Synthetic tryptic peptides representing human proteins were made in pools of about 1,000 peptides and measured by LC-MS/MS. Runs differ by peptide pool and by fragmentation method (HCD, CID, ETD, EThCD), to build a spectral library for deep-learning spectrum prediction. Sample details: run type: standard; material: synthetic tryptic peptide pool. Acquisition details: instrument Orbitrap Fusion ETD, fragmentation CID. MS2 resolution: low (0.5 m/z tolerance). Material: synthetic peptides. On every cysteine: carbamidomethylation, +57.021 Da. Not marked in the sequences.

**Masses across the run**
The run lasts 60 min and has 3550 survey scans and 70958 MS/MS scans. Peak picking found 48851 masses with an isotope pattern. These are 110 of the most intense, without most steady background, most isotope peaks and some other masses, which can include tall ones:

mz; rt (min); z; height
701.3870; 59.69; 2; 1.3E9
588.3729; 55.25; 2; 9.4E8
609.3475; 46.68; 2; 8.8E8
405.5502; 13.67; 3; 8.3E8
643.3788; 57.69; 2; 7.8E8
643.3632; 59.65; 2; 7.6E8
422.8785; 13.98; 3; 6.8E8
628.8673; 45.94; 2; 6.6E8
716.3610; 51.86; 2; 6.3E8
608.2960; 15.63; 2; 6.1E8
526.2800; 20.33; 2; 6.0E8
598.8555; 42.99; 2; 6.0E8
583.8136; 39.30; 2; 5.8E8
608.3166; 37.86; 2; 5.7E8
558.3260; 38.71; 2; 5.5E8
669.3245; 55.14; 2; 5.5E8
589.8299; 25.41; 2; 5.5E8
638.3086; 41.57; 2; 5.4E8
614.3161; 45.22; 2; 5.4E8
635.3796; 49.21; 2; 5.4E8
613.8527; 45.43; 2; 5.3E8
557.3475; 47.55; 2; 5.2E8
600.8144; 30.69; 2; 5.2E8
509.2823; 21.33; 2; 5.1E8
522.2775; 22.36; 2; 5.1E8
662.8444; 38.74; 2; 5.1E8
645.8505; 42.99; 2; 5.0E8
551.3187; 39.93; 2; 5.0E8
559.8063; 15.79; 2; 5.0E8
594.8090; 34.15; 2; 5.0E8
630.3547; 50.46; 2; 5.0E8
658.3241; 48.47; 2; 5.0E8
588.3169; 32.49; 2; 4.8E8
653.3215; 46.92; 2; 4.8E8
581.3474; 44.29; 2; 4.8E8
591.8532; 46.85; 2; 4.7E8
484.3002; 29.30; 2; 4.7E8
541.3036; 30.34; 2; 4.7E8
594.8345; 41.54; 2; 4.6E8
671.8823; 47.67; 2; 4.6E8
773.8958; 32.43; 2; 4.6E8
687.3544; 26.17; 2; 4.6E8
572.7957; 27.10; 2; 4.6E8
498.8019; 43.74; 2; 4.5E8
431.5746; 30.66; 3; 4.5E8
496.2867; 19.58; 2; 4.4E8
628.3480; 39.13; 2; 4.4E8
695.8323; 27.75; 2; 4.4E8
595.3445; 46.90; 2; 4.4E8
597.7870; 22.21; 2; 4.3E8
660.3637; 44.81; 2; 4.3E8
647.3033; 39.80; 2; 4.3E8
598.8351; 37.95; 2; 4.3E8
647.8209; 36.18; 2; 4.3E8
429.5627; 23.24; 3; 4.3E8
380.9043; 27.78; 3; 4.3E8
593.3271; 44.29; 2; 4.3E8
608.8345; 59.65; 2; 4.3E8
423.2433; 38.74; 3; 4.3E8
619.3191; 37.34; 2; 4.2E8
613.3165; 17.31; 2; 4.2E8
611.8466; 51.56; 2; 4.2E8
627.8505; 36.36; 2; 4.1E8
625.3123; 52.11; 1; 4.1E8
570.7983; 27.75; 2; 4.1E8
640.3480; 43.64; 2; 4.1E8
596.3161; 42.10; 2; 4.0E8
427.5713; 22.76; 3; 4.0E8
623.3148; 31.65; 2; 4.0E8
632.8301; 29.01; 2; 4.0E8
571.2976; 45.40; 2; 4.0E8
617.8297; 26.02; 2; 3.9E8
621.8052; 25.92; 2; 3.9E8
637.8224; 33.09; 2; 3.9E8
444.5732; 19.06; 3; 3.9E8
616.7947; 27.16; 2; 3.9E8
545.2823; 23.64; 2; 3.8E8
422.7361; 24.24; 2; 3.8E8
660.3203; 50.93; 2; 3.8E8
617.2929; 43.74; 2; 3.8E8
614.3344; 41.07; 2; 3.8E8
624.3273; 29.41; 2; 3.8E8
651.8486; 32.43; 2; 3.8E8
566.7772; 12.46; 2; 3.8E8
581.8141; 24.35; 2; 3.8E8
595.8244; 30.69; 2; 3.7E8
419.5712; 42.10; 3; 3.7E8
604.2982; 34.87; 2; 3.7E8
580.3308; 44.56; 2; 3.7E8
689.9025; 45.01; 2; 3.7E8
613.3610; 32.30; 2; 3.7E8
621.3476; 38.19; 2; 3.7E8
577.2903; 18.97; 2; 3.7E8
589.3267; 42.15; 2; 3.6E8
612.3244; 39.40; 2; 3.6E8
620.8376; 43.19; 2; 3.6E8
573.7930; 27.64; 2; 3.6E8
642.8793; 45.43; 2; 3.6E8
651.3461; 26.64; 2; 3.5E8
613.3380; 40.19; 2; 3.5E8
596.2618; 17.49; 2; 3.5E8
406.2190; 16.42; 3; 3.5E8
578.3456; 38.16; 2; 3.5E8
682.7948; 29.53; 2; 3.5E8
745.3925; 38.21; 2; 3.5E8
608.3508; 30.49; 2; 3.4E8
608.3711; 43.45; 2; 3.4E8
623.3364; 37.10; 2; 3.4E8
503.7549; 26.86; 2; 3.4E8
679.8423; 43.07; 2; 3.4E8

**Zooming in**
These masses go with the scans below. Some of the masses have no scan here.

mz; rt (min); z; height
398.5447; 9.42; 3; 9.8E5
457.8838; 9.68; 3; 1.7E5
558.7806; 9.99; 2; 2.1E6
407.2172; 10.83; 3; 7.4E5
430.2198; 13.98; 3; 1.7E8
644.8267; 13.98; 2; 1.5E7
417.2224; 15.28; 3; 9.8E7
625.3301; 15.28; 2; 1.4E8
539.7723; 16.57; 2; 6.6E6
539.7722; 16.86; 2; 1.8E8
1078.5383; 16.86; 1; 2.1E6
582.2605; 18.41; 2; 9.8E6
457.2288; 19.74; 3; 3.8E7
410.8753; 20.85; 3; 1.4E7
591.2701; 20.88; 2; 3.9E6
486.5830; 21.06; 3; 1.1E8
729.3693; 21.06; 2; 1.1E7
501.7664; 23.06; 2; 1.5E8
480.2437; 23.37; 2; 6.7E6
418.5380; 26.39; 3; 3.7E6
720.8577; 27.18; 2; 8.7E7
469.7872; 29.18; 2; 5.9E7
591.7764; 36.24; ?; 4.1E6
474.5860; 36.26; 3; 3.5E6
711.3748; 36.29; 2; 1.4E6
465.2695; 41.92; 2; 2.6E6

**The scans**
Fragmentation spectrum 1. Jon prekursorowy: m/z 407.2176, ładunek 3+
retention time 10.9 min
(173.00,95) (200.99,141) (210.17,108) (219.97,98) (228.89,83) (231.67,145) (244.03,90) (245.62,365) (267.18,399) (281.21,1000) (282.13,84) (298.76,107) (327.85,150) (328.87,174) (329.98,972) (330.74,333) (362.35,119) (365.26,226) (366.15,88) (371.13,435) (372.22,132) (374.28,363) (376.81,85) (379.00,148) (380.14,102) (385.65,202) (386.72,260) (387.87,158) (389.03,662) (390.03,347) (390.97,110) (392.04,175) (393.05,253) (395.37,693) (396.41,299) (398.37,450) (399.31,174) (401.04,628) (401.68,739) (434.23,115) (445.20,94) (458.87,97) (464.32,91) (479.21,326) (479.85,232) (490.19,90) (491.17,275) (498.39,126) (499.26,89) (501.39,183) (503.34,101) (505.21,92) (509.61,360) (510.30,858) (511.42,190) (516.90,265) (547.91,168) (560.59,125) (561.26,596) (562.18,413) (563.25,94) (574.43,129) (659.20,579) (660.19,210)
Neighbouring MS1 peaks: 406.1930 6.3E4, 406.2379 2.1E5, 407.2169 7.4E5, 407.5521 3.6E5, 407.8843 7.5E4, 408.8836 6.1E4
Proposed peptide: [Delta:H(2)C(2)]-VHRAAPACSPK, tentative
What each peak is:
(173.00,95)[?] (200.99,141)[?] (210.17,108)[b3^2] (219.97,98)[?] (228.89,83)[?] (231.67,145)[?] (244.03,90)[y2] (245.62,365)[b4^2] (267.18,399)[?] (281.21,1000)[b5^2] (282.13,84)[?] (298.76,107)[?] (327.85,150)[?] (328.87,174)[?] (329.98,972)[y6^2 or b6^2] (330.74,333)[?] (362.35,119)[?] (365.26,226)[b7^2] (366.15,88)[?] (371.13,435)[?] (372.22,132)[?] (374.28,363)[?] (376.81,85)[?] (379.00,148)[?] (380.14,102)[?] (385.65,202)[?] (386.72,260)[?] (387.87,158)[?] (389.03,662)[?] (390.03,347)[?] (390.97,110)[?] (392.04,175)[?] (393.05,253)[?] (395.37,693)[?] (396.41,299)[?] (398.37,450)[?] (399.31,174)[?] (401.04,628)[y8^2] (401.68,739)[?] (434.23,115)[?] (445.20,94)[b8^2] (458.87,97)[?] (464.32,91)[?] (479.21,326)[y9^2] (479.85,232)[?] (490.19,90)[b4] (491.17,275)[y4] (498.39,126)[?] (499.26,89)[?] (501.39,183)[?] (503.34,101)[?] (505.21,92)[?] (509.61,360)[?] (510.30,858)[?] (511.42,190)[?] (516.90,265)[?] (547.91,168)[y10^2] (560.59,125)[?] (561.26,596)[b5] (562.18,413)[?] (563.25,94)[?] (574.43,129)[?] (659.20,579)[y6] (660.19,210)[y6 13C]

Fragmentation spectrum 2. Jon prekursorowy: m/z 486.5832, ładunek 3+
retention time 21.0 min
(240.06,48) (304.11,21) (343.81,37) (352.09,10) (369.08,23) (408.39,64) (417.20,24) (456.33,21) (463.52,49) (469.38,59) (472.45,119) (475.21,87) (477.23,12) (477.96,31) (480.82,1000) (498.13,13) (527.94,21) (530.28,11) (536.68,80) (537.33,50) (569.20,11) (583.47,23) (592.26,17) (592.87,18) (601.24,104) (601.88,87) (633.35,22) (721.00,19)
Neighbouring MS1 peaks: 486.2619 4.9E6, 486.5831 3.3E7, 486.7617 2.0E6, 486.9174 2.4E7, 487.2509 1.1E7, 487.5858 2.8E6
Proposed peptide: QQEEQERLLER, confident
What each peak is:
(240.06,48)[b2-NH3] (304.11,21)[y2] (343.81,37)[y5^2] (352.09,10)[?] (369.08,23)[b3-NH3] (408.39,64)[y6^2] (417.20,24)[y3] (456.33,21)[?] (463.52,49)[?] (469.38,59)[?] (472.45,119)[y7^2] (475.21,87)[?] (477.23,12)[?] (477.96,31)[?] (480.82,1000)[p-H2O^3] (498.13,13)[?] (527.94,21)[y8-H2O^2] (530.28,11)[?] (536.68,80)[y8^2] (537.33,50)[?] (569.20,11)[?] (583.47,23)[?] (592.26,17)[?] (592.87,18)[?] (601.24,104)[y9^2] (601.88,87)[?] (633.35,22)[b10-H2O^2] (721.00,19)[?]

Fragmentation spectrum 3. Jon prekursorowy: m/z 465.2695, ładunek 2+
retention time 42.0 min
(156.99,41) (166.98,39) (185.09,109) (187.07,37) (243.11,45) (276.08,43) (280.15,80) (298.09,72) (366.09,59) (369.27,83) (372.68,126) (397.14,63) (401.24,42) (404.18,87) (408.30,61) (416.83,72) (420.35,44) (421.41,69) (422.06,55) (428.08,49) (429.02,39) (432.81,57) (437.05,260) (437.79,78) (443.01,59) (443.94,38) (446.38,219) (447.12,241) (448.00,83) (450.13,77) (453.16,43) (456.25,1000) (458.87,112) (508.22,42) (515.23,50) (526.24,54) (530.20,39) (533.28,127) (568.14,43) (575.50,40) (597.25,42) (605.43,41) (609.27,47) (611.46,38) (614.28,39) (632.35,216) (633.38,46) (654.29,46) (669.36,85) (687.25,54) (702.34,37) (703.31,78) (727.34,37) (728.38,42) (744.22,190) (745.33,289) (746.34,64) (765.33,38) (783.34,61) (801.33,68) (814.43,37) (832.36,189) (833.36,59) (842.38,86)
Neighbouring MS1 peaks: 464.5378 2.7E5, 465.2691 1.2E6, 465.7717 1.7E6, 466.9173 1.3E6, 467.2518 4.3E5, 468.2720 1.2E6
Proposed peptide: PSLVEKEK, confident
What each peak is:
(156.99,41)[a2] (166.98,39)[b2-H2O] (185.09,109)[b2] (187.07,37)[?] (243.11,45)[?] (276.08,43)[y2] (280.15,80)[b3-H2O] (298.09,72)[b3] (366.09,59)[?] (369.27,83)[a4] (372.68,126)[?] (397.14,63)[b4] (401.24,42)[?] (404.18,87)[y3] (408.30,61)[?] (416.83,72)[?] (420.35,44)[?] (421.41,69)[?] (422.06,55)[?] (428.08,49)[?] (429.02,39)[?] (432.81,57)[?] (437.05,260)[?] (437.79,78)[?] (443.01,59)[?] (443.94,38)[?] (446.38,219)[?] (447.12,241)[?] (448.00,83)[?] (450.13,77)[?] (453.16,43)[?] (456.25,1000)[p-H2O^2] (458.87,112)[?] (508.22,42)[b5-H2O] (515.23,50)[y4-H2O] (526.24,54)[b5] (530.20,39)[?] (533.28,127)[y4] (568.14,43)[?] (575.50,40)[?] (597.25,42)[?] (605.43,41)[?] (609.27,47)[?] (611.46,38)[?] (614.28,39)[y5-H2O] (632.35,216)[y5] (633.38,46)[y5 13C] (654.29,46)[b6] (669.36,85)[?] (687.25,54)[?] (702.34,37)[?] (703.31,78)[?] (727.34,37)[y6-H2O] (728.38,42)[y6-NH3] (744.22,190)[?] (745.33,289)[y6] (746.34,64)[y6 13C] (765.33,38)[b7-H2O] (783.34,61)[b7] (801.33,68)[?] (814.43,37)[y7-H2O] (832.36,189)[y7] (833.36,59)[y7 13C] (842.38,86)[?]

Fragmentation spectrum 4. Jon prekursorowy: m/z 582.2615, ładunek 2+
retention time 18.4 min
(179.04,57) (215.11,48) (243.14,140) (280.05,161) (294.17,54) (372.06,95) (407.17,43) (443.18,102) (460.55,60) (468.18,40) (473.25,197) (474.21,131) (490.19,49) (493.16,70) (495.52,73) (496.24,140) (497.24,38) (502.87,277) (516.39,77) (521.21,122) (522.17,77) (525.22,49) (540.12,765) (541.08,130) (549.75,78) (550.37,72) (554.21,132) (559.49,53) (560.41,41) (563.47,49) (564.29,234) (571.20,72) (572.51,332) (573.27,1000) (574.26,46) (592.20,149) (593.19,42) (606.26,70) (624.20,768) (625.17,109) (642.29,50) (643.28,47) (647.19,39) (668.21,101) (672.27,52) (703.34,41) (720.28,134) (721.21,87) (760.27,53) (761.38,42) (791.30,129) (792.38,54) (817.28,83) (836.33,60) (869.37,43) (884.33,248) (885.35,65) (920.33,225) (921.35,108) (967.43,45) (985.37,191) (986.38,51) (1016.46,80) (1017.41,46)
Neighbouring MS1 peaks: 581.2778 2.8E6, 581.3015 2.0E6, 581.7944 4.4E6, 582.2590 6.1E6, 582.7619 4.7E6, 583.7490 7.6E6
Proposed peptide: THTGVQPYTC, confident
What each peak is:
(179.04,57)[y1] (215.11,48)[?] (243.14,140)[?] (280.05,161)[y2] (294.17,54)[?] (372.06,95)[?] (407.17,43)[?] (443.18,102)[y3] (460.55,60)[?] (468.18,40)[a5] (473.25,197)[?] (474.21,131)[?] (490.19,49)[?] (493.16,70)[?] (495.52,73)[?] (496.24,140)[b5] (497.24,38)[b5 13C] (502.87,277)[?] (516.39,77)[?] (521.21,122)[?] (522.17,77)[?] (525.22,49)[?] (540.12,765)[y4] (541.08,130)[y4 13C] (549.75,78)[?] (550.37,72)[?] (554.21,132)[?] (559.49,53)[?] (560.41,41)[?] (563.47,49)[?] (564.29,234)[?] (571.20,72)[?] (572.51,332)[?] (573.27,1000)[p-H2O^2] (574.26,46)[?] (592.20,149)[?] (593.19,42)[?] (606.26,70)[b6-H2O] (624.20,768)[b6] (625.17,109)[b6 13C] (642.29,50)[?] (643.28,47)[?] (647.19,39)[?] (668.21,101)[y5] (672.27,52)[?] (703.34,41)[b7-H2O] (720.28,134)[?] (721.21,87)[?] (760.27,53)[?] (761.38,42)[?] (791.30,129)[?] (792.38,54)[?] (817.28,83)[?] (836.33,60)[?] (869.37,43)[?] (884.33,248)[b8] (885.35,65)[b8 13C] (920.33,225)[?] (921.35,108)[?] (967.43,45)[b9-H2O] (985.37,191)[b9] (986.38,51)[b9 13C] (1016.46,80)[?] (1017.41,46)[?]

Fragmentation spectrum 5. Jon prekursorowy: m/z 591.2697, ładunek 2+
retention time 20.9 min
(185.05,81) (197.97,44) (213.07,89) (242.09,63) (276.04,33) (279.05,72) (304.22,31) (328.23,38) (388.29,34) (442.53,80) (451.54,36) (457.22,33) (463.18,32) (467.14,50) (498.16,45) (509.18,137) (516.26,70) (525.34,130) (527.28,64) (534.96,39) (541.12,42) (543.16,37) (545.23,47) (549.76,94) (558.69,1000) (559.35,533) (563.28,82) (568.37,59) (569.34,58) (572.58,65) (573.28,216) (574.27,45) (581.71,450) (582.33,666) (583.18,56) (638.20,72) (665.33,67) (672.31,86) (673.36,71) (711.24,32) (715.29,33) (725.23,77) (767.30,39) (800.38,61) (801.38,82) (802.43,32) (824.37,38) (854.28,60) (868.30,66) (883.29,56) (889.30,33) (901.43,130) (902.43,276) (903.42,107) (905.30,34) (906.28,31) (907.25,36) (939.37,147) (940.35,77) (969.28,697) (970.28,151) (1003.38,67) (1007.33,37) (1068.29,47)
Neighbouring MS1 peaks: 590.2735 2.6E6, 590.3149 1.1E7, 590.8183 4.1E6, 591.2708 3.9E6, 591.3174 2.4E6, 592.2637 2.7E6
Proposed peptide: IVDEEEYER, confident
What each peak is:
(185.05,81)[a2] (197.97,44)[?] (213.07,89)[b2] (242.09,63)[?] (276.04,33)[?] (279.05,72)[?] (304.22,31)[y2] (328.23,38)[b3] (388.29,34)[?] (442.53,80)[?] (451.54,36)[?] (457.22,33)[b4] (463.18,32)[?] (467.14,50)[y3] (498.16,45)[?] (509.18,137)[?] (516.26,70)[?] (525.34,130)[?] (527.28,64)[?] (534.96,39)[?] (541.12,42)[?] (543.16,37)[?] (545.23,47)[?] (549.76,94)[?] (558.69,1000)[?] (559.35,533)[?] (563.28,82)[?] (568.37,59)[?] (569.34,58)[?] (572.58,65)[?] (573.28,216)[?] (574.27,45)[?] (581.71,450)[?] (582.33,666)[p-H2O^2] (583.18,56)[?] (638.20,72)[?] (665.33,67)[?] (672.31,86)[?] (673.36,71)[?] (711.24,32)[?] (715.29,33)[b6] (725.23,77)[y5] (767.30,39)[?] (800.38,61)[?] (801.38,82)[?] (802.43,32)[?] (824.37,38)[?] (854.28,60)[y6] (868.30,66)[?] (883.29,56)[?] (889.30,33)[?] (901.43,130)[?] (902.43,276)[?] (903.42,107)[?] (905.30,34)[?] (906.28,31)[?] (907.25,36)[?] (939.37,147)[?] (940.35,77)[?] (969.28,697)[y7] (970.28,151)[y7 13C] (1003.38,67)[?] (1007.33,37)[b8] (1068.29,47)[y8]

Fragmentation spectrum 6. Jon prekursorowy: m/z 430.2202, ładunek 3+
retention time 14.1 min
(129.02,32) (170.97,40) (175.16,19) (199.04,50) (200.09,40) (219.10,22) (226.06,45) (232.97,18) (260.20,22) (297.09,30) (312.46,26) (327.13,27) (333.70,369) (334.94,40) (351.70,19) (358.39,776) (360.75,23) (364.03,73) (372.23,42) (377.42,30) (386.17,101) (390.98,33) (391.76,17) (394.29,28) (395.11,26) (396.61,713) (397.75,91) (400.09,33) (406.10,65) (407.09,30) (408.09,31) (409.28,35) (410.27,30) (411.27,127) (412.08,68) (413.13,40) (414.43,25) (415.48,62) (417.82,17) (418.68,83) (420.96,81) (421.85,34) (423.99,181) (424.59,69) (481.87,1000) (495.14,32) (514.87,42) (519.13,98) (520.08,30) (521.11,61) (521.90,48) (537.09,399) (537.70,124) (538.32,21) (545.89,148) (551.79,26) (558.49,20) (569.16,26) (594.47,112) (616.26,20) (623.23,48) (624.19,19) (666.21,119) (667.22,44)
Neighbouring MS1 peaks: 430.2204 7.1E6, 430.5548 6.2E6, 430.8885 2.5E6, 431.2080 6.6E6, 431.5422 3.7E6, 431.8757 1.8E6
Proposed peptide: TPQPAKPYACR, confident
What each peak is:
(129.02,32)[?] (170.97,40)[?] (175.16,19)[?] (199.04,50)[b2] (200.09,40)[?] (219.10,22)[?] (226.06,45)[?] (232.97,18)[?] (260.20,22)[?] (297.09,30)[?] (312.46,26)[?] (327.13,27)[b3] (333.70,369)[y5^2] (334.94,40)[?] (351.70,19)[?] (358.39,776)[?] (360.75,23)[?] (364.03,73)[?] (372.23,42)[?] (377.42,30)[?] (386.17,101)[?] (390.98,33)[?] (391.76,17)[?] (394.29,28)[?] (395.11,26)[?] (396.61,713)[y10^3] (397.75,91)[?] (400.09,33)[?] (406.10,65)[?] (407.09,30)[?] (408.09,31)[?] (409.28,35)[?] (410.27,30)[?] (411.27,127)[?] (412.08,68)[?] (413.13,40)[?] (414.43,25)[?] (415.48,62)[?] (417.82,17)[?] (418.68,83)[?] (420.96,81)[?] (421.85,34)[?] (423.99,181)[?] (424.59,69)[?] (481.87,1000)[y8^2] (495.14,32)[b5] (514.87,42)[?] (519.13,98)[?] (520.08,30)[?] (521.11,61)[?] (521.90,48)[?] (537.09,399)[?] (537.70,124)[?] (538.32,21)[?] (545.89,148)[y9^2] (551.79,26)[?] (558.49,20)[?] (569.16,26)[y4] (594.47,112)[y10^2] (616.26,20)[?] (623.23,48)[b6] (624.19,19)[b6 13C] (666.21,119)[y5] (667.22,44)[y5 13C]

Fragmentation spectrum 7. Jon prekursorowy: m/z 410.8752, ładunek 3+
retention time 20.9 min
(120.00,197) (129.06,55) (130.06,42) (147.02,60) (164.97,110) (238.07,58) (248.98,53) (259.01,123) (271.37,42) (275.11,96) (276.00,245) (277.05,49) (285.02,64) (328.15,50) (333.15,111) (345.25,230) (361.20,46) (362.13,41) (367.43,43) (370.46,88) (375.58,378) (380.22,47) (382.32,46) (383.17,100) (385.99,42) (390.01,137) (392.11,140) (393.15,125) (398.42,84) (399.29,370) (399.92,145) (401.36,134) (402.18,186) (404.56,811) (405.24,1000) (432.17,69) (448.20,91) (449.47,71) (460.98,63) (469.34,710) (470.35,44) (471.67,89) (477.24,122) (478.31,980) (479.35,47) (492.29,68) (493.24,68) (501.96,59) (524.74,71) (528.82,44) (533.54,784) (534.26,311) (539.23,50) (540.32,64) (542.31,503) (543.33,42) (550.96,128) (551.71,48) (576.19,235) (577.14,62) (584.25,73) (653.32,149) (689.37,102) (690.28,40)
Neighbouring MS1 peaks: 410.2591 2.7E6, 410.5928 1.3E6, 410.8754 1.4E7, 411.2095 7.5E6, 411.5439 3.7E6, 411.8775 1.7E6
Proposed peptide: FQEHLQDSVK, confident
What each peak is:
(120.00,197)[Imm-F] (129.06,55)[y1-H2O] (130.06,42)[?] (147.02,60)[y1] (164.97,110)[?] (238.07,58)[?] (248.98,53)[?] (259.01,123)[b2-NH3] (271.37,42)[?] (275.11,96)[?] (276.00,245)[b2] (277.05,49)[?] (285.02,64)[?] (328.15,50)[b5^2] (333.15,111)[y3] (345.25,230)[y6^2] (361.20,46)[?] (362.13,41)[?] (367.43,43)[?] (370.46,88)[?] (375.58,378)[?] (380.22,47)[?] (382.32,46)[?] (383.17,100)[b6-H2O^2] (385.99,42)[?] (390.01,137)[?] (392.11,140)[b6^2] (393.15,125)[?] (398.42,84)[?] (399.29,370)[?] (399.92,145)[?] (401.36,134)[?] (402.18,186)[?] (404.56,811)[?] (405.24,1000)[?] (432.17,69)[?] (448.20,91)[y4] (449.47,71)[?] (460.98,63)[?] (469.34,710)[?] (470.35,44)[?] (471.67,89)[?] (477.24,122)[?] (478.31,980)[y8^2] (479.35,47)[?] (492.29,68)[?] (493.24,68)[b8^2] (501.96,59)[?] (524.74,71)[?] (528.82,44)[?] (533.54,784)[?] (534.26,311)[?] (539.23,50)[?] (540.32,64)[?] (542.31,503)[y9^2 or b4] (543.33,42)[?] (550.96,128)[?] (551.71,48)[?] (576.19,235)[y5] (577.14,62)[y5 13C] (584.25,73)[?] (653.32,149)[?] (689.37,102)[y6] (690.28,40)[y6 13C]

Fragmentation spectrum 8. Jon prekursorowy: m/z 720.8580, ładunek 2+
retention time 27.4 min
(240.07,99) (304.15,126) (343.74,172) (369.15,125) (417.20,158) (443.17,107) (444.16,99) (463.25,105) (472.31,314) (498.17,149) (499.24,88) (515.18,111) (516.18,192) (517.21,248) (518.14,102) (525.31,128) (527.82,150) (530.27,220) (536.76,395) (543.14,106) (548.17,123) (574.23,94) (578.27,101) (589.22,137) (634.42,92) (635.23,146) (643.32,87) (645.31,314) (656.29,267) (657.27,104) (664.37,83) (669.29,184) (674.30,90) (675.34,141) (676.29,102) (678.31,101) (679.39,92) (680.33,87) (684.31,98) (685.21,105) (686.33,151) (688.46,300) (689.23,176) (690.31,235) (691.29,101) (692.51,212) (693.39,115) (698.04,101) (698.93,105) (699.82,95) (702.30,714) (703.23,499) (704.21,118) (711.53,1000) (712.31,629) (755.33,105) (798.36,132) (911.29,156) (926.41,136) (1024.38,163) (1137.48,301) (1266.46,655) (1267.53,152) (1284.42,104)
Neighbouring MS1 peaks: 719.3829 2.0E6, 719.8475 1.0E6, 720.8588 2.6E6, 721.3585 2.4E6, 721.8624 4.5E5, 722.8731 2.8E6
Relative to scan 2, this peptide measures about 17.03 Da lighter. The peaks in common include that scan's y2, y3, y5^2, y7^2 and y8^2.
Proposed peptide: [Gln->pyro-Glu]-QQEEQERLLER, confident
What each peak is:
(240.07,99)[b2] (304.15,126)[y2] (343.74,172)[y5^2] (369.15,125)[b3] (417.20,158)[y3] (443.17,107)[?] (444.16,99)[?] (463.25,105)[?] (472.31,314)[y7^2] (498.17,149)[b4] (499.24,88)[?] (515.18,111)[?] (516.18,192)[?] (517.21,248)[?] (518.14,102)[?] (525.31,128)[?] (527.82,150)[?] (530.27,220)[y4] (536.76,395)[y8^2] (543.14,106)[?] (548.17,123)[?] (574.23,94)[?] (578.27,101)[?] (589.22,137)[?] (634.42,92)[?] (635.23,146)[?] (643.32,87)[?] (645.31,314)[?] (656.29,267)[?] (657.27,104)[?] (664.37,83)[?] (669.29,184)[y5-NH3] (674.30,90)[?] (675.34,141)[?] (676.29,102)[?] (678.31,101)[?] (679.39,92)[?] (680.33,87)[?] (684.31,98)[?] (685.21,105)[?] (686.33,151)[y5] (688.46,300)[?] (689.23,176)[?] (690.31,235)[?] (691.29,101)[?] (692.51,212)[?] (693.39,115)[?] (698.04,101)[?] (698.93,105)[?] (699.82,95)[?] (702.30,714)[?] (703.23,499)[?] (704.21,118)[?] (711.53,1000)[p-H2O^2] (712.31,629)[?] (755.33,105)[b6] (798.36,132)[y6-NH3] (911.29,156)[b7] (926.41,136)[y7-NH3] (1024.38,163)[b8] (1137.48,301)[b9] (1266.46,655)[b10] (1267.53,152)[b10 13C] (1284.42,104)[?]

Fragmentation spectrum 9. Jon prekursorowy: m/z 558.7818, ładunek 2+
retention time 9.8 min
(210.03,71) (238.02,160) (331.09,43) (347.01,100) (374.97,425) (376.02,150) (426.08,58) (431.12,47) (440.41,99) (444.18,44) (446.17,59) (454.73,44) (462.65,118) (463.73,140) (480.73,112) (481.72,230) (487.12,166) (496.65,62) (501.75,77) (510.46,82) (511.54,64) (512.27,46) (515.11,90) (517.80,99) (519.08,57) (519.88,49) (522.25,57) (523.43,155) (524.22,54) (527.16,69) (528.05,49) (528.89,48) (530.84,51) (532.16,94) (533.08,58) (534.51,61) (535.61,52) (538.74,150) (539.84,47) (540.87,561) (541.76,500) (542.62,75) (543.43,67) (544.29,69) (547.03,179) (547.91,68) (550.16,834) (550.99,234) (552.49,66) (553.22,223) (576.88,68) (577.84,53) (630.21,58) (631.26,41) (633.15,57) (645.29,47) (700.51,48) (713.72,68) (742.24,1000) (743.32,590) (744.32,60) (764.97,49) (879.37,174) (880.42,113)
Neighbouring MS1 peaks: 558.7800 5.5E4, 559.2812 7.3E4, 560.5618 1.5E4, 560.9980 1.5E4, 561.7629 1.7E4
Proposed peptide: no reliable match

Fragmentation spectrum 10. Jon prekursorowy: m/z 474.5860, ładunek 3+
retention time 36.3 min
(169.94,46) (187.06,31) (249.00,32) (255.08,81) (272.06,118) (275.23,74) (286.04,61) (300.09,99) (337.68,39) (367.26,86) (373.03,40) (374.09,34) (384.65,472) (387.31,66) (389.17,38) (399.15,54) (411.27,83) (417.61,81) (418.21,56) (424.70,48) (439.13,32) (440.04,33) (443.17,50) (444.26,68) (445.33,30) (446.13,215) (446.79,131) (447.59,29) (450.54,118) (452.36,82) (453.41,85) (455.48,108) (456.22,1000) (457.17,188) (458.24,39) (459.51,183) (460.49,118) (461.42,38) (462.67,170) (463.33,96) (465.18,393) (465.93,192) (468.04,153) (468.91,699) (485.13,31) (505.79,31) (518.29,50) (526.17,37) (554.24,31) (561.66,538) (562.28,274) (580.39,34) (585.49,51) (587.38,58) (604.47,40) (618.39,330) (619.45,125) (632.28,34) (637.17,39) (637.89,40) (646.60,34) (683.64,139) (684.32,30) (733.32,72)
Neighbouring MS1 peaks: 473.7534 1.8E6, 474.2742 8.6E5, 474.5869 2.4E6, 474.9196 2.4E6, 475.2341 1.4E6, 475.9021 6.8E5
Proposed peptide: WLSDFVAAQEKK, confident
What each peak is:
(169.94,46)[?] (187.06,31)[?] (249.00,32)[?] (255.08,81)[?] (272.06,118)[a2] (275.23,74)[y2] (286.04,61)[?] (300.09,99)[b2] (337.68,39)[y6^2] (367.26,86)[?] (373.03,40)[?] (374.09,34)[?] (384.65,472)[?] (387.31,66)[?] (389.17,38)[?] (399.15,54)[?] (411.27,83)[?] (417.61,81)[?] (418.21,56)[?] (424.70,48)[?] (439.13,32)[?] (440.04,33)[?] (443.17,50)[?] (444.26,68)[?] (445.33,30)[?] (446.13,215)[b8^2] (446.79,131)[?] (447.59,29)[?] (450.54,118)[?] (452.36,82)[?] (453.41,85)[?] (455.48,108)[?] (456.22,1000)[?] (457.17,188)[?] (458.24,39)[?] (459.51,183)[?] (460.49,118)[?] (461.42,38)[?] (462.67,170)[?] (463.33,96)[?] (465.18,393)[?] (465.93,192)[?] (468.04,153)[?] (468.91,699)[p-H2O^3] (485.13,31)[?] (505.79,31)[?] (518.29,50)[y9^2] (526.17,37)[?] (554.24,31)[?] (561.66,538)[y10^2] (562.28,274)[?] (580.39,34)[?] (585.49,51)[?] (587.38,58)[?] (604.47,40)[?] (618.39,330)[y11^2] (619.45,125)[?] (632.28,34)[?] (637.17,39)[?] (637.89,40)[?] (646.60,34)[?] (683.64,139)[?] (684.32,30)[?] (733.32,72)[?]

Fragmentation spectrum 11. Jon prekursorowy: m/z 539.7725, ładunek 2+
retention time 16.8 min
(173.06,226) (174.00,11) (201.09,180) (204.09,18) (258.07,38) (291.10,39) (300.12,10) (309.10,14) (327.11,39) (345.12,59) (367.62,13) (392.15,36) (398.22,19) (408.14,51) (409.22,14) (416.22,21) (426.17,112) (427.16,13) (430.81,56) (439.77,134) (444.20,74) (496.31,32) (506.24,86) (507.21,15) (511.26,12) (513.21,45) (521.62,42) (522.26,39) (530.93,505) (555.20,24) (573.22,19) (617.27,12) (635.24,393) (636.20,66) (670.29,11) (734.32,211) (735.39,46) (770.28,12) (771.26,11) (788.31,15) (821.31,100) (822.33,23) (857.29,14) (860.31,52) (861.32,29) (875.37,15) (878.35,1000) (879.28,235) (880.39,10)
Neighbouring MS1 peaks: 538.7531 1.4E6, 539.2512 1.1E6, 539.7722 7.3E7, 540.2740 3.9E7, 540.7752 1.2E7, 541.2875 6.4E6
Proposed peptide: SLGSVENTSGK, confident
What each peak is:
(173.06,226)[a2] (174.00,11)[?] (201.09,180)[b2] (204.09,18)[y2] (258.07,38)[b3] (291.10,39)[y3] (300.12,10)[?] (309.10,14)[?] (327.11,39)[b4-H2O] (345.12,59)[b4] (367.62,13)[?] (392.15,36)[y4] (398.22,19)[?] (408.14,51)[?] (409.22,14)[?] (416.22,21)[a5] (426.17,112)[b5-H2O] (427.16,13)[b5-H2O 13C] (430.81,56)[?] (439.77,134)[y9^2] (444.20,74)[b5] (496.31,32)[y10^2] (506.24,86)[y5] (507.21,15)[y5 13C] (511.26,12)[?] (513.21,45)[?] (521.62,42)[?] (522.26,39)[?] (530.93,505)[p-H2O^2] (555.20,24)[b6-H2O] (573.22,19)[b6] (617.27,12)[?] (635.24,393)[y6] (636.20,66)[y6 13C] (670.29,11)[?] (734.32,211)[y7] (735.39,46)[y7 13C] (770.28,12)[?] (771.26,11)[?] (788.31,15)[b8] (821.31,100)[y8] (822.33,23)[y8 13C] (857.29,14)[?] (860.31,52)[y9-H2O] (861.32,29)[?] (875.37,15)[b9] (878.35,1000)[y9] (879.28,235)[y9 13C] (880.39,10)[?]

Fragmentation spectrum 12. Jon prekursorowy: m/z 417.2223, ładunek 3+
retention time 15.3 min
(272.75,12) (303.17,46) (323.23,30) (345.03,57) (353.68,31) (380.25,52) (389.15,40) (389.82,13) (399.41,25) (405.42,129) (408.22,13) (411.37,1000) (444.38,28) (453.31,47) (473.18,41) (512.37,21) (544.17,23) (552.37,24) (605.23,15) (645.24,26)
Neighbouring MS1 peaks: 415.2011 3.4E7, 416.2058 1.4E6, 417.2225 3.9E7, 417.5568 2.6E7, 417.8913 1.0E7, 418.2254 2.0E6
Proposed peptide: AHLGPETAQPTK, fairly confident
What each peak is:
(272.75,12)[?] (303.17,46)[b6^2] (323.23,30)[y6^2] (345.03,57)[?] (353.68,31)[b7^2] (380.25,52)[?] (389.15,40)[b8^2] (389.82,13)[?] (399.41,25)[?] (405.42,129)[?] (408.22,13)[?] (411.37,1000)[p-H2O^3] (444.38,28)[?] (453.31,47)[b9^2] (473.18,41)[y4] (512.37,21)[?] (544.17,23)[y5] (552.37,24)[b11^2] (605.23,15)[b6] (645.24,26)[y6]

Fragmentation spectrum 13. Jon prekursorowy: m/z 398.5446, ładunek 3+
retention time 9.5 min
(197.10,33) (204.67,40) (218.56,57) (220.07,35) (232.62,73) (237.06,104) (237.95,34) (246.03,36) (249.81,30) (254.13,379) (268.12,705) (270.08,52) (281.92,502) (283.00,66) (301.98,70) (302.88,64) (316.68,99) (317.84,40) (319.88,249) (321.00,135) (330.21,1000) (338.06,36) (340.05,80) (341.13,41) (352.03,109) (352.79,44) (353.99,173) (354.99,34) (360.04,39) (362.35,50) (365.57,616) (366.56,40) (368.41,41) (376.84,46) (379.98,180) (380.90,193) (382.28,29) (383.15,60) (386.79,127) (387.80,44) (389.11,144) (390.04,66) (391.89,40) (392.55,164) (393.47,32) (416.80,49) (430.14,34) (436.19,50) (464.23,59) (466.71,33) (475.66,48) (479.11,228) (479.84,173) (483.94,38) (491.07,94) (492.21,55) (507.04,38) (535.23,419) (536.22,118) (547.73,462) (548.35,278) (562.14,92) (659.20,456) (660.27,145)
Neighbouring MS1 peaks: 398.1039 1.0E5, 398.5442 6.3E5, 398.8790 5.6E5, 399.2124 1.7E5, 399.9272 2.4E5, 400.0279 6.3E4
Proposed peptide: VHRAAPACSPK, confident
What each peak is:
(197.10,33)[?] (204.67,40)[?] (218.56,57)[?] (220.07,35)[?] (232.62,73)[?] (237.06,104)[b2] (237.95,34)[?] (246.03,36)[?] (249.81,30)[?] (254.13,379)[?] (268.12,705)[b5^2] (270.08,52)[?] (281.92,502)[y5^2] (283.00,66)[?] (301.98,70)[?] (302.88,64)[?] (316.68,99)[b6^2] (317.84,40)[?] (319.88,249)[y9^3] (321.00,135)[?] (330.21,1000)[y6^2] (338.06,36)[?] (340.05,80)[?] (341.13,41)[?] (352.03,109)[b7^2] (352.79,44)[?] (353.99,173)[?] (354.99,34)[?] (360.04,39)[?] (362.35,50)[?] (365.57,616)[y7^2 or y10^3] (366.56,40)[?] (368.41,41)[?] (376.84,46)[?] (379.98,180)[?] (380.90,193)[?] (382.28,29)[?] (383.15,60)[?] (386.79,127)[?] (387.80,44)[?] (389.11,144)[?] (390.04,66)[?] (391.89,40)[?] (392.55,164)[?] (393.47,32)[?] (416.80,49)[?] (430.14,34)[?] (436.19,50)[?] (464.23,59)[b4] (466.71,33)[?] (475.66,48)[?] (479.11,228)[y9^2] (479.84,173)[?] (483.94,38)[?] (491.07,94)[y4] (492.21,55)[?] (507.04,38)[?] (535.23,419)[b5] (536.22,118)[b5 13C] (547.73,462)[y10^2] (548.35,278)[?] (562.14,92)[y5] (659.20,456)[y6] (660.27,145)[y6 13C]

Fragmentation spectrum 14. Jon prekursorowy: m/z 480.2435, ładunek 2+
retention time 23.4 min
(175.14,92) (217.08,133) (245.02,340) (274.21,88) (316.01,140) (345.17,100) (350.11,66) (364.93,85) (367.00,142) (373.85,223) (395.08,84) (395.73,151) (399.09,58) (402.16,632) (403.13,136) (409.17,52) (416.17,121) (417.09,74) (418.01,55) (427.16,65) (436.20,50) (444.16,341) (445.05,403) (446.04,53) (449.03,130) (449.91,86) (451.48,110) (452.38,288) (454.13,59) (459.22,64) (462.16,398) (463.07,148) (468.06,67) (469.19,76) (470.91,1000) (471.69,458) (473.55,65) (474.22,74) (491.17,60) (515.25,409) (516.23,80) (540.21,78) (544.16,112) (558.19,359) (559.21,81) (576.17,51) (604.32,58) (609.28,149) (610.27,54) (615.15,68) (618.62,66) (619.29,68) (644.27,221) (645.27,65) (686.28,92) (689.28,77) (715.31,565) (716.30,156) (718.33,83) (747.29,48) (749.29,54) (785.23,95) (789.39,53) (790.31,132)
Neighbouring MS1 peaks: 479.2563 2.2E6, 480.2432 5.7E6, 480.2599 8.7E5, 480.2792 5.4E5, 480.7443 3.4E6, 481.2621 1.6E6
Proposed peptide: DEAELGAVR, confident
What each peak is:
(175.14,92)[y1] (217.08,133)[a2] (245.02,340)[b2] (274.21,88)[y2] (316.01,140)[b3] (345.17,100)[y3] (350.11,66)[?] (364.93,85)[?] (367.00,142)[?] (373.85,223)[?] (395.08,84)[?] (395.73,151)[?] (399.09,58)[?] (402.16,632)[y4] (403.13,136)[y4 13C] (409.17,52)[?] (416.17,121)[?] (417.09,74)[?] (418.01,55)[?] (427.16,65)[b4-H2O] (436.20,50)[?] (444.16,341)[?] (445.05,403)[b4] (446.04,53)[b4 13C] (449.03,130)[?] (449.91,86)[?] (451.48,110)[?] (452.38,288)[?] (454.13,59)[?] (459.22,64)[?] (462.16,398)[?] (463.07,148)[?] (468.06,67)[?] (469.19,76)[?] (470.91,1000)[p-H2O^2] (471.69,458)[?] (473.55,65)[?] (474.22,74)[?] (491.17,60)[?] (515.25,409)[y5] (516.23,80)[y5 13C] (540.21,78)[b5-H2O] (544.16,112)[?] (558.19,359)[b5] (559.21,81)[b5 13C] (576.17,51)[?] (604.32,58)[?] (609.28,149)[?] (610.27,54)[?] (615.15,68)[b6] (618.62,66)[?] (619.29,68)[?] (644.27,221)[y6] (645.27,65)[y6 13C] (686.28,92)[b7] (689.28,77)[?] (715.31,565)[y7] (716.30,156)[y7 13C] (718.33,83)[?] (747.29,48)[?] (749.29,54)[?] (785.23,95)[b8] (789.39,53)[?] (790.31,132)[?]

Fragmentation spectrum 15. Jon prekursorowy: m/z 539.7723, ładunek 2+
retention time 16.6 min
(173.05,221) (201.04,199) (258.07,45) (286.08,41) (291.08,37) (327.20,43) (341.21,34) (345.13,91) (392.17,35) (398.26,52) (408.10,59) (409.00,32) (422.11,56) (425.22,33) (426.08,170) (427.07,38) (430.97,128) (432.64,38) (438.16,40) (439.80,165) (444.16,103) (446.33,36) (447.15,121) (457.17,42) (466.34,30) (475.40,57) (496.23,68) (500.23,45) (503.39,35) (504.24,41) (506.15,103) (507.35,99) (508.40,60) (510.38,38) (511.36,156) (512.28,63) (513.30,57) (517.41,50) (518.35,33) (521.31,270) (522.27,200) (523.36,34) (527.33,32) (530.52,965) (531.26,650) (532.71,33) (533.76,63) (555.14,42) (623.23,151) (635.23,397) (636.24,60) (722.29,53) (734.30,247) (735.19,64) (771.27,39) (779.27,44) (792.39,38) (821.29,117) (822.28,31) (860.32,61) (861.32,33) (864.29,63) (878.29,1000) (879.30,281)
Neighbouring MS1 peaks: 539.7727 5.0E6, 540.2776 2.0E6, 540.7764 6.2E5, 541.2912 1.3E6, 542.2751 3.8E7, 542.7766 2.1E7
The same precursor as scan 11 and at about the same time. The peaks in common include scan 11's y4, y5, y6, y7, y8, y9, y9^2 and y10^2.
Proposed peptide: SLGSVENTSGK, confident
What each peak is:
(173.05,221)[a2] (201.04,199)[b2] (258.07,45)[b3] (286.08,41)[?] (291.08,37)[y3] (327.20,43)[?] (341.21,34)[?] (345.13,91)[b4] (392.17,35)[y4] (398.26,52)[?] (408.10,59)[?] (409.00,32)[?] (422.11,56)[?] (425.22,33)[?] (426.08,170)[b5-H2O] (427.07,38)[b5-H2O 13C] (430.97,128)[?] (432.64,38)[?] (438.16,40)[?] (439.80,165)[y9^2] (444.16,103)[b5] (446.33,36)[?] (447.15,121)[?] (457.17,42)[?] (466.34,30)[?] (475.40,57)[?] (496.23,68)[y10^2] (500.23,45)[?] (503.39,35)[?] (504.24,41)[?] (506.15,103)[y5] (507.35,99)[?] (508.40,60)[?] (510.38,38)[?] (511.36,156)[?] (512.28,63)[?] (513.30,57)[?] (517.41,50)[?] (518.35,33)[?] (521.31,270)[?] (522.27,200)[?] (523.36,34)[?] (527.33,32)[?] (530.52,965)[p-H2O^2] (531.26,650)[?] (532.71,33)[?] (533.76,63)[?] (555.14,42)[b6-H2O] (623.23,151)[?] (635.23,397)[y6] (636.24,60)[y6 13C] (722.29,53)[?] (734.30,247)[y7] (735.19,64)[y7 13C] (771.27,39)[b8-NH3] (779.27,44)[?] (792.39,38)[?] (821.29,117)[y8] (822.28,31)[y8 13C] (860.32,61)[y9-H2O] (861.32,33)[?] (864.29,63)[?] (878.29,1000)[y9] (879.30,281)[y9 13C]

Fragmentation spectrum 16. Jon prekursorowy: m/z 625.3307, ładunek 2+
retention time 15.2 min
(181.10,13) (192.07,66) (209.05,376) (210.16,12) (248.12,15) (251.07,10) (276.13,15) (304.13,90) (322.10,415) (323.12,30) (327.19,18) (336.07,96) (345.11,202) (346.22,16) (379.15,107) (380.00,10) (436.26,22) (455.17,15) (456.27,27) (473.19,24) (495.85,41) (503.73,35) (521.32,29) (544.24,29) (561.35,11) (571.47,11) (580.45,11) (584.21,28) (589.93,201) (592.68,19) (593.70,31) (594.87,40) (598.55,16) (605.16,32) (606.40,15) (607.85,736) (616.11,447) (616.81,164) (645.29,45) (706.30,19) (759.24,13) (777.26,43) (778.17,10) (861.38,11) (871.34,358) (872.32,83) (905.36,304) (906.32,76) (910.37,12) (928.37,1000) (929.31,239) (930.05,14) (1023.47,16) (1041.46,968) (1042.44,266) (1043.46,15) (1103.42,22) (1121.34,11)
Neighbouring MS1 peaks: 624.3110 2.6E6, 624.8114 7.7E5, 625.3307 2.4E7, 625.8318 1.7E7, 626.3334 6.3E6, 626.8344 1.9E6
Same neutral mass as scan 12, at another charge and at about the same time. The peaks in common include scan 12's b6, y4, y5 and y6.
Proposed peptide: AHLGPETAQPTK, confident
What each peak is:
(181.10,13)[?] (192.07,66)[b2-NH3] (209.05,376)[b2] (210.16,12)[?] (248.12,15)[y2] (251.07,10)[?] (276.13,15)[?] (304.13,90)[b3-H2O] (322.10,415)[b3] (323.12,30)[?] (327.19,18)[?] (336.07,96)[?] (345.11,202)[y3] (346.22,16)[?] (379.15,107)[b4] (380.00,10)[b4 13C] (436.26,22)[y8^2] (455.17,15)[?] (456.27,27)[?] (473.19,24)[y4] (495.85,41)[?] (503.73,35)[?] (521.32,29)[y10^2] (544.24,29)[y5] (561.35,11)[?] (571.47,11)[?] (580.45,11)[?] (584.21,28)[?] (589.93,201)[y11^2] (592.68,19)[?] (593.70,31)[?] (594.87,40)[?] (598.55,16)[?] (605.16,32)[b6] (606.40,15)[?] (607.85,736)[?] (616.11,447)[p-H2O^2] (616.81,164)[?] (645.29,45)[y6] (706.30,19)[b7] (759.24,13)[?] (777.26,43)[b8] (778.17,10)[b8 13C] (861.38,11)[?] (871.34,358)[y8] (872.32,83)[y8 13C] (905.36,304)[b9] (906.32,76)[b9 13C] (910.37,12)[?] (928.37,1000)[y9] (929.31,239)[y9 13C] (930.05,14)[?] (1023.47,16)[?] (1041.46,968)[y10] (1042.44,266)[y10 13C] (1043.46,15)[?] (1103.42,22)[b11] (1121.34,11)[?]

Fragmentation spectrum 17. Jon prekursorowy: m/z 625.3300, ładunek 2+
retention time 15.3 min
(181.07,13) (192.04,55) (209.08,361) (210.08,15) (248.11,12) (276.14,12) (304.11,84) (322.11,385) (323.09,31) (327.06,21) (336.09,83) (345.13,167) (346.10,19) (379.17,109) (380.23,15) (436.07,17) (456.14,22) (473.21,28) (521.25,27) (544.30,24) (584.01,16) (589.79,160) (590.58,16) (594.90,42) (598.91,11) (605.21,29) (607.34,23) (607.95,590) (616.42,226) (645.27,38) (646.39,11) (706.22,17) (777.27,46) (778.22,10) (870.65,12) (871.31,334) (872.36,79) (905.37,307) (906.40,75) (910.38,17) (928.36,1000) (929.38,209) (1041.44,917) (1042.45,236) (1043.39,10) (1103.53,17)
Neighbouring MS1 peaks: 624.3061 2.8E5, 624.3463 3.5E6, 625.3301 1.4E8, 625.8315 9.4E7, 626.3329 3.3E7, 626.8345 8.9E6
Same neutral mass as scan 12, in a different charge state and at about the same time. The peaks in common include that scan's b6, y4, y5 and y6.
Proposed peptide: AHLGPETAQPTK, confident
What each peak is:
(181.07,13)[a2] (192.04,55)[b2-NH3] (209.08,361)[b2] (210.08,15)[?] (248.11,12)[y2] (276.14,12)[?] (304.11,84)[b3-H2O] (322.11,385)[b3] (323.09,31)[?] (327.06,21)[y3-H2O] (336.09,83)[?] (345.13,167)[y3] (346.10,19)[?] (379.17,109)[b4] (380.23,15)[b4 13C] (436.07,17)[?] (456.14,22)[y4-NH3] (473.21,28)[y4] (521.25,27)[y10^2] (544.30,24)[y5] (584.01,16)[?] (589.79,160)[y11^2] (590.58,16)[?] (594.90,42)[?] (598.91,11)[?] (605.21,29)[b6] (607.34,23)[?] (607.95,590)[?] (616.42,226)[p-H2O^2] (645.27,38)[y6] (646.39,11)[y6 13C] (706.22,17)[?] (777.27,46)[b8] (778.22,10)[b8 13C] (870.65,12)[?] (871.31,334)[y8] (872.36,79)[y8 13C] (905.37,307)[b9] (906.40,75)[b9 13C] (910.38,17)[y9-H2O] (928.36,1000)[y9] (929.38,209)[y9 13C] (1041.44,917)[y10] (1042.45,236)[y10 13C] (1043.39,10)[?] (1103.53,17)[?]

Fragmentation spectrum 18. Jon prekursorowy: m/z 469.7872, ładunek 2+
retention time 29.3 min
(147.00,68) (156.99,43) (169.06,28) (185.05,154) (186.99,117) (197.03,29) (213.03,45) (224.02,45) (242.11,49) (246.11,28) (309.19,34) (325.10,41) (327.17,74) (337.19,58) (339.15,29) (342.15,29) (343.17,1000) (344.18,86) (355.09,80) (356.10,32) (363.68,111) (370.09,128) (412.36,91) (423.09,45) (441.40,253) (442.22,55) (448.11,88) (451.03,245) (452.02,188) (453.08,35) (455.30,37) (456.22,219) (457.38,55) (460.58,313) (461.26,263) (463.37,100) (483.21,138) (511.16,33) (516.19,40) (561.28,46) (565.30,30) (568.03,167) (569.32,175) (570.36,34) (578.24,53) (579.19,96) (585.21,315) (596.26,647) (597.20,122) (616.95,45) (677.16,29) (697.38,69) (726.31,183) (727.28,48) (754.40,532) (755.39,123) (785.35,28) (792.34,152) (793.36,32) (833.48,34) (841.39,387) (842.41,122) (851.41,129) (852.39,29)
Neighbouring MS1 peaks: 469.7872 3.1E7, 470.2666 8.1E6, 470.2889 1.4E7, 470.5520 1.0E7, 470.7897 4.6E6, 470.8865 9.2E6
Proposed peptide: PSGQLIPVK, confident
What each peak is:
(147.00,68)[y1] (156.99,43)[a2] (169.06,28)[?] (185.05,154)[b2] (186.99,117)[?] (197.03,29)[?] (213.03,45)[?] (224.02,45)[b3-H2O] (242.11,49)[b3] (246.11,28)[y2] (309.19,34)[?] (325.10,41)[y3-H2O] (327.17,74)[?] (337.19,58)[?] (339.15,29)[?] (342.15,29)[a4] (343.17,1000)[y3] (344.18,86)[?] (355.09,80)[?] (356.10,32)[?] (363.68,111)[?] (370.09,128)[b4] (412.36,91)[y8-H2O^2] (423.09,45)[?] (441.40,253)[?] (442.22,55)[?] (448.11,88)[?] (451.03,245)[?] (452.02,188)[?] (453.08,35)[?] (455.30,37)[?] (456.22,219)[y4] (457.38,55)[y4 13C] (460.58,313)[p-H2O^2] (461.26,263)[?] (463.37,100)[?] (483.21,138)[b5] (511.16,33)[?] (516.19,40)[?] (561.28,46)[?] (565.30,30)[?] (568.03,167)[?] (569.32,175)[y5] (570.36,34)[y5 13C] (578.24,53)[b6-H2O] (579.19,96)[b6-NH3] (585.21,315)[?] (596.26,647)[b6] (597.20,122)[b6 13C] (616.95,45)[?] (677.16,29)[?] (697.38,69)[y6] (726.31,183)[?] (727.28,48)[?] (754.40,532)[y7] (755.39,123)[y7 13C] (785.35,28)[?] (792.34,152)[b8] (793.36,32)[b8 13C] (833.48,34)[?] (841.39,387)[y8] (842.41,122)[y8 13C] (851.41,129)[?] (852.39,29)[?]

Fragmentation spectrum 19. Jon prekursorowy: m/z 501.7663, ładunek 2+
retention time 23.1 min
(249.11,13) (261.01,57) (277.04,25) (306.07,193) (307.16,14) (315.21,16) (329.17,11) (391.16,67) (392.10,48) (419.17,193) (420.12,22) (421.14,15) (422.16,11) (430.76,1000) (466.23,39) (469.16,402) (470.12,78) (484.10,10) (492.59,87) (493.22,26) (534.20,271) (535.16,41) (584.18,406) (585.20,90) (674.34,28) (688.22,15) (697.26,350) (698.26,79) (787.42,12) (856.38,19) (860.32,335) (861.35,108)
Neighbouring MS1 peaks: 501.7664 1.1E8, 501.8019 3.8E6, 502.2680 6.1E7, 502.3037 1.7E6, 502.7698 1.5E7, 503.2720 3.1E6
Proposed peptide: AAYLDPGPAK, confident
What each peak is:
(249.11,13)[?] (261.01,57)[?] (277.04,25)[?] (306.07,193)[b3] (307.16,14)[?] (315.21,16)[y3] (329.17,11)[?] (391.16,67)[a4] (392.10,48)[?] (419.17,193)[b4] (420.12,22)[b4 13C] (421.14,15)[?] (422.16,11)[?] (430.76,1000)[y8^2] (466.23,39)[y9^2] (469.16,402)[y5] (470.12,78)[y5 13C] (484.10,10)[?] (492.59,87)[p-H2O^2] (493.22,26)[?] (534.20,271)[b5] (535.16,41)[b5 13C] (584.18,406)[y6] (585.20,90)[y6 13C] (674.34,28)[?] (688.22,15)[b7] (697.26,350)[y7] (698.26,79)[y7 13C] (787.42,12)[?] (856.38,19)[b9] (860.32,335)[y8] (861.35,108)[y8 13C]

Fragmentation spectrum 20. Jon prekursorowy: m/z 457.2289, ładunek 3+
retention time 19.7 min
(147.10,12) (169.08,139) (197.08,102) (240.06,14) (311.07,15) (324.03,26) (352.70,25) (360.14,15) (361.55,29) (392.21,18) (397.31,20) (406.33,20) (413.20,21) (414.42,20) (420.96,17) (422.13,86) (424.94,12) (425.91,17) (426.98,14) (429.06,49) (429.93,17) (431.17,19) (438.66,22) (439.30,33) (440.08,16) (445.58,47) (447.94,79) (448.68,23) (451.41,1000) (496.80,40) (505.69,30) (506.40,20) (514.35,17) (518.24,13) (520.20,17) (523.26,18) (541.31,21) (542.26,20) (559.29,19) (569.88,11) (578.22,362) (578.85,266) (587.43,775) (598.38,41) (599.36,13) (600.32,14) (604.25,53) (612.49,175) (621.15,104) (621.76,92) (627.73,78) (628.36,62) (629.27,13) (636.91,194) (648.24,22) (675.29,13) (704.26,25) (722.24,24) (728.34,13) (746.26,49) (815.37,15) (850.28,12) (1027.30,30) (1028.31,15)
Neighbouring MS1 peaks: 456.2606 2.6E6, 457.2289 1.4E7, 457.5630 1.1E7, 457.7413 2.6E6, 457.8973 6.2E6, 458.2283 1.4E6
Proposed peptide: PVYCKYQFHK, confident
What each peak is:
(147.10,12)[?] (169.08,139)[a2] (197.08,102)[b2] (240.06,14)[?] (311.07,15)[?] (324.03,26)[?] (352.70,25)[?] (360.14,15)[?] (361.55,29)[y5^2] (392.21,18)[?] (397.31,20)[b6-H2O^2] (406.33,20)[b6^2] (413.20,21)[y3-H2O] (414.42,20)[?] (420.96,17)[?] (422.13,86)[?] (424.94,12)[?] (425.91,17)[?] (426.98,14)[?] (429.06,49)[?] (429.93,17)[?] (431.17,19)[?] (438.66,22)[?] (439.30,33)[?] (440.08,16)[?] (445.58,47)[?] (447.94,79)[?] (448.68,23)[?] (451.41,1000)[p-H2O^3] (496.80,40)[?] (505.69,30)[y7^2] (506.40,20)[?] (514.35,17)[?] (518.24,13)[?] (520.20,17)[?] (523.26,18)[?] (541.31,21)[y4-H2O] (542.26,20)[?] (559.29,19)[?] (569.88,11)[?] (578.22,362)[?] (578.85,266)[?] (587.43,775)[y8^2] (598.38,41)[?] (599.36,13)[?] (600.32,14)[?] (604.25,53)[?] (612.49,175)[b9^2] (621.15,104)[?] (621.76,92)[?] (627.73,78)[?] (628.36,62)[?] (629.27,13)[?] (636.91,194)[y9^2] (648.24,22)[b5] (675.29,13)[?] (704.26,25)[?] (722.24,24)[y5] (728.34,13)[?] (746.26,49)[?] (815.37,15)[?] (850.28,12)[?] (1027.30,30)[?] (1028.31,15)[?]

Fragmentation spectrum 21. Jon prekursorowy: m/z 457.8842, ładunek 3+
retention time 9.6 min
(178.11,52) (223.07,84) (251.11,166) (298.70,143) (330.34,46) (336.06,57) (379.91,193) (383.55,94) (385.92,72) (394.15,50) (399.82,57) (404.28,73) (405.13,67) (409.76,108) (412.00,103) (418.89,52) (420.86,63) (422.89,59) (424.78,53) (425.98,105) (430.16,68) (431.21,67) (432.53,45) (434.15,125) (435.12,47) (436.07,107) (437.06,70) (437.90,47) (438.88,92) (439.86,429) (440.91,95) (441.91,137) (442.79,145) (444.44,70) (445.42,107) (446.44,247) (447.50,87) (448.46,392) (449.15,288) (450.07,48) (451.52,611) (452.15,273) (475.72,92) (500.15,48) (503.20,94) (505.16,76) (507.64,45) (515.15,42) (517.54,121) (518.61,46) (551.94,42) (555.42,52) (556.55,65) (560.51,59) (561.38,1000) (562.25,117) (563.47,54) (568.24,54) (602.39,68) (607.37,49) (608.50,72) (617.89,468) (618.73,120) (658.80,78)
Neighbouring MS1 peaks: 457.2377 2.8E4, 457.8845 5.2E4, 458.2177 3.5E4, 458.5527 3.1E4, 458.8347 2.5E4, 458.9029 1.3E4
Proposed peptide: YEM[Oxidation]LCRGEGIK, doubtful
What each peak is:
(178.11,52)[?] (223.07,84)[?] (251.11,166)[?] (298.70,143)[?] (330.34,46)[?] (336.06,57)[?] (379.91,193)[?] (383.55,94)[?] (385.92,72)[?] (394.15,50)[?] (399.82,57)[?] (404.28,73)[?] (405.13,67)[?] (409.76,108)[?] (412.00,103)[a3] (418.89,52)[?] (420.86,63)[?] (422.89,59)[?] (424.78,53)[?] (425.98,105)[?] (430.16,68)[?] (431.21,67)[?] (432.53,45)[?] (434.15,125)[?] (435.12,47)[?] (436.07,107)[?] (437.06,70)[?] (437.90,47)[?] (438.88,92)[?] (439.86,429)[b3] (440.91,95)[b3 13C] (441.91,137)[?] (442.79,145)[?] (444.44,70)[?] (445.42,107)[?] (446.44,247)[y4] (447.50,87)[y4 13C] (448.46,392)[?] (449.15,288)[?] (450.07,48)[?] (451.52,611)[?] (452.15,273)[p-H2O^3] (475.72,92)[?] (500.15,48)[?] (503.20,94)[y5] (505.16,76)[?] (507.64,45)[?] (515.15,42)[?] (517.54,121)[?] (518.61,46)[?] (551.94,42)[?] (555.42,52)[?] (556.55,65)[?] (560.51,59)[?] (561.38,1000)[?] (562.25,117)[?] (563.47,54)[?] (568.24,54)[?] (602.39,68)[?] (607.37,49)[?] (608.50,72)[?] (617.89,468)[?] (618.73,120)[?] (658.80,78)[?]

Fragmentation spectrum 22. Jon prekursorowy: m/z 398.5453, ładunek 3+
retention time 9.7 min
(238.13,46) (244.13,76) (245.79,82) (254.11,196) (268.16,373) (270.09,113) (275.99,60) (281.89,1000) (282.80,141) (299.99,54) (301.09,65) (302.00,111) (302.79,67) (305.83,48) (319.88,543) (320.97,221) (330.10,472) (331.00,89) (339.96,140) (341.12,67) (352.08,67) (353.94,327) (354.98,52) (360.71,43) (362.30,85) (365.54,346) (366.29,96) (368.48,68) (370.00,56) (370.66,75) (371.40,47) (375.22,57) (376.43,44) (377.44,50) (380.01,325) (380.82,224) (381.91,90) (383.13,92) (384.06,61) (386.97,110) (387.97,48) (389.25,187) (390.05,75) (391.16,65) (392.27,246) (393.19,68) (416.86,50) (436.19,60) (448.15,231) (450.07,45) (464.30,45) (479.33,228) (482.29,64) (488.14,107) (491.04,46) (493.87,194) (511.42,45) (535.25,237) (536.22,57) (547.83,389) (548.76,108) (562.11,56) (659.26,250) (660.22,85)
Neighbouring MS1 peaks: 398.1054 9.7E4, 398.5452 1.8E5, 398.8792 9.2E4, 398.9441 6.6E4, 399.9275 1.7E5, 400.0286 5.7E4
Same precursor as scan 13 and at about the same time. The peaks in common include scan 13's b5, b5^2, y5^2, y6, y6^2, y9^2, y9^3 and y10^2.
Proposed peptide: VHRAAPACSPK, confident
What each peak is:
(238.13,46)[?] (244.13,76)[y2] (245.79,82)[?] (254.11,196)[?] (268.16,373)[b5^2] (270.09,113)[?] (275.99,60)[?] (281.89,1000)[y5^2] (282.80,141)[?] (299.99,54)[?] (301.09,65)[?] (302.00,111)[?] (302.79,67)[?] (305.83,48)[?] (319.88,543)[y9^3] (320.97,221)[?] (330.10,472)[y6^2] (331.00,89)[?] (339.96,140)[?] (341.12,67)[?] (352.08,67)[?] (353.94,327)[?] (354.98,52)[?] (360.71,43)[?] (362.30,85)[?] (365.54,346)[y7^2 or y10^3] (366.29,96)[?] (368.48,68)[?] (370.00,56)[?] (370.66,75)[?] (371.40,47)[?] (375.22,57)[?] (376.43,44)[?] (377.44,50)[?] (380.01,325)[?] (380.82,224)[?] (381.91,90)[?] (383.13,92)[?] (384.06,61)[?] (386.97,110)[?] (387.97,48)[?] (389.25,187)[?] (390.05,75)[?] (391.16,65)[?] (392.27,246)[?] (393.19,68)[?] (416.86,50)[?] (436.19,60)[?] (448.15,231)[?] (450.07,45)[?] (464.30,45)[b4] (479.33,228)[y9^2] (482.29,64)[?] (488.14,107)[?] (491.04,46)[?] (493.87,194)[?] (511.42,45)[?] (535.25,237)[b5] (536.22,57)[b5 13C] (547.83,389)[y10^2] (548.76,108)[?] (562.11,56)[?] (659.26,250)[y6] (660.22,85)[y6 13C]

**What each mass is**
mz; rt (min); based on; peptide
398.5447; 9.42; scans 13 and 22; VHRAAPACSPK
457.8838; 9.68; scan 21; YEM[Oxidation]LCRGEGIK (only a guess)
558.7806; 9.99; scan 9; unknown
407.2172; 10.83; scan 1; [Delta:H(2)C(2)]-VHRAAPACSPK (only a guess)
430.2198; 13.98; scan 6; TPQPAKPYACR
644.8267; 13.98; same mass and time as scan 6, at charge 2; TPQPAKPYACR
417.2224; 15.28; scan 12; AHLGPETAQPTK
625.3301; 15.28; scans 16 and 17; AHLGPETAQPTK
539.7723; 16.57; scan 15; SLGSVENTSGK
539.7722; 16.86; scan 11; SLGSVENTSGK
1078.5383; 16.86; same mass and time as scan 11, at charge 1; SLGSVENTSGK
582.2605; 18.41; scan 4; THTGVQPYTC
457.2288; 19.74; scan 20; PVYCKYQFHK
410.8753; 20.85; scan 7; FQEHLQDSVK
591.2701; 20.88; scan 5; IVDEEEYER
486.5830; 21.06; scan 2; QQEEQERLLER
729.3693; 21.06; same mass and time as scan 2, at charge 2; QQEEQERLLER
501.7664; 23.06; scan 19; AAYLDPGPAK
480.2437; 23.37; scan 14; DEAELGAVR
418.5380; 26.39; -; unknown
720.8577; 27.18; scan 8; [Gln->pyro-Glu]-QQEEQERLLER
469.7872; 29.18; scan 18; PSGQLIPVK
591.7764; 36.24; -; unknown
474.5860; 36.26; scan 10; WLSDFVAAQEKK
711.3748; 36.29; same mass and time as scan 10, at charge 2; WLSDFVAAQEKK
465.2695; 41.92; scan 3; PSLVEKEK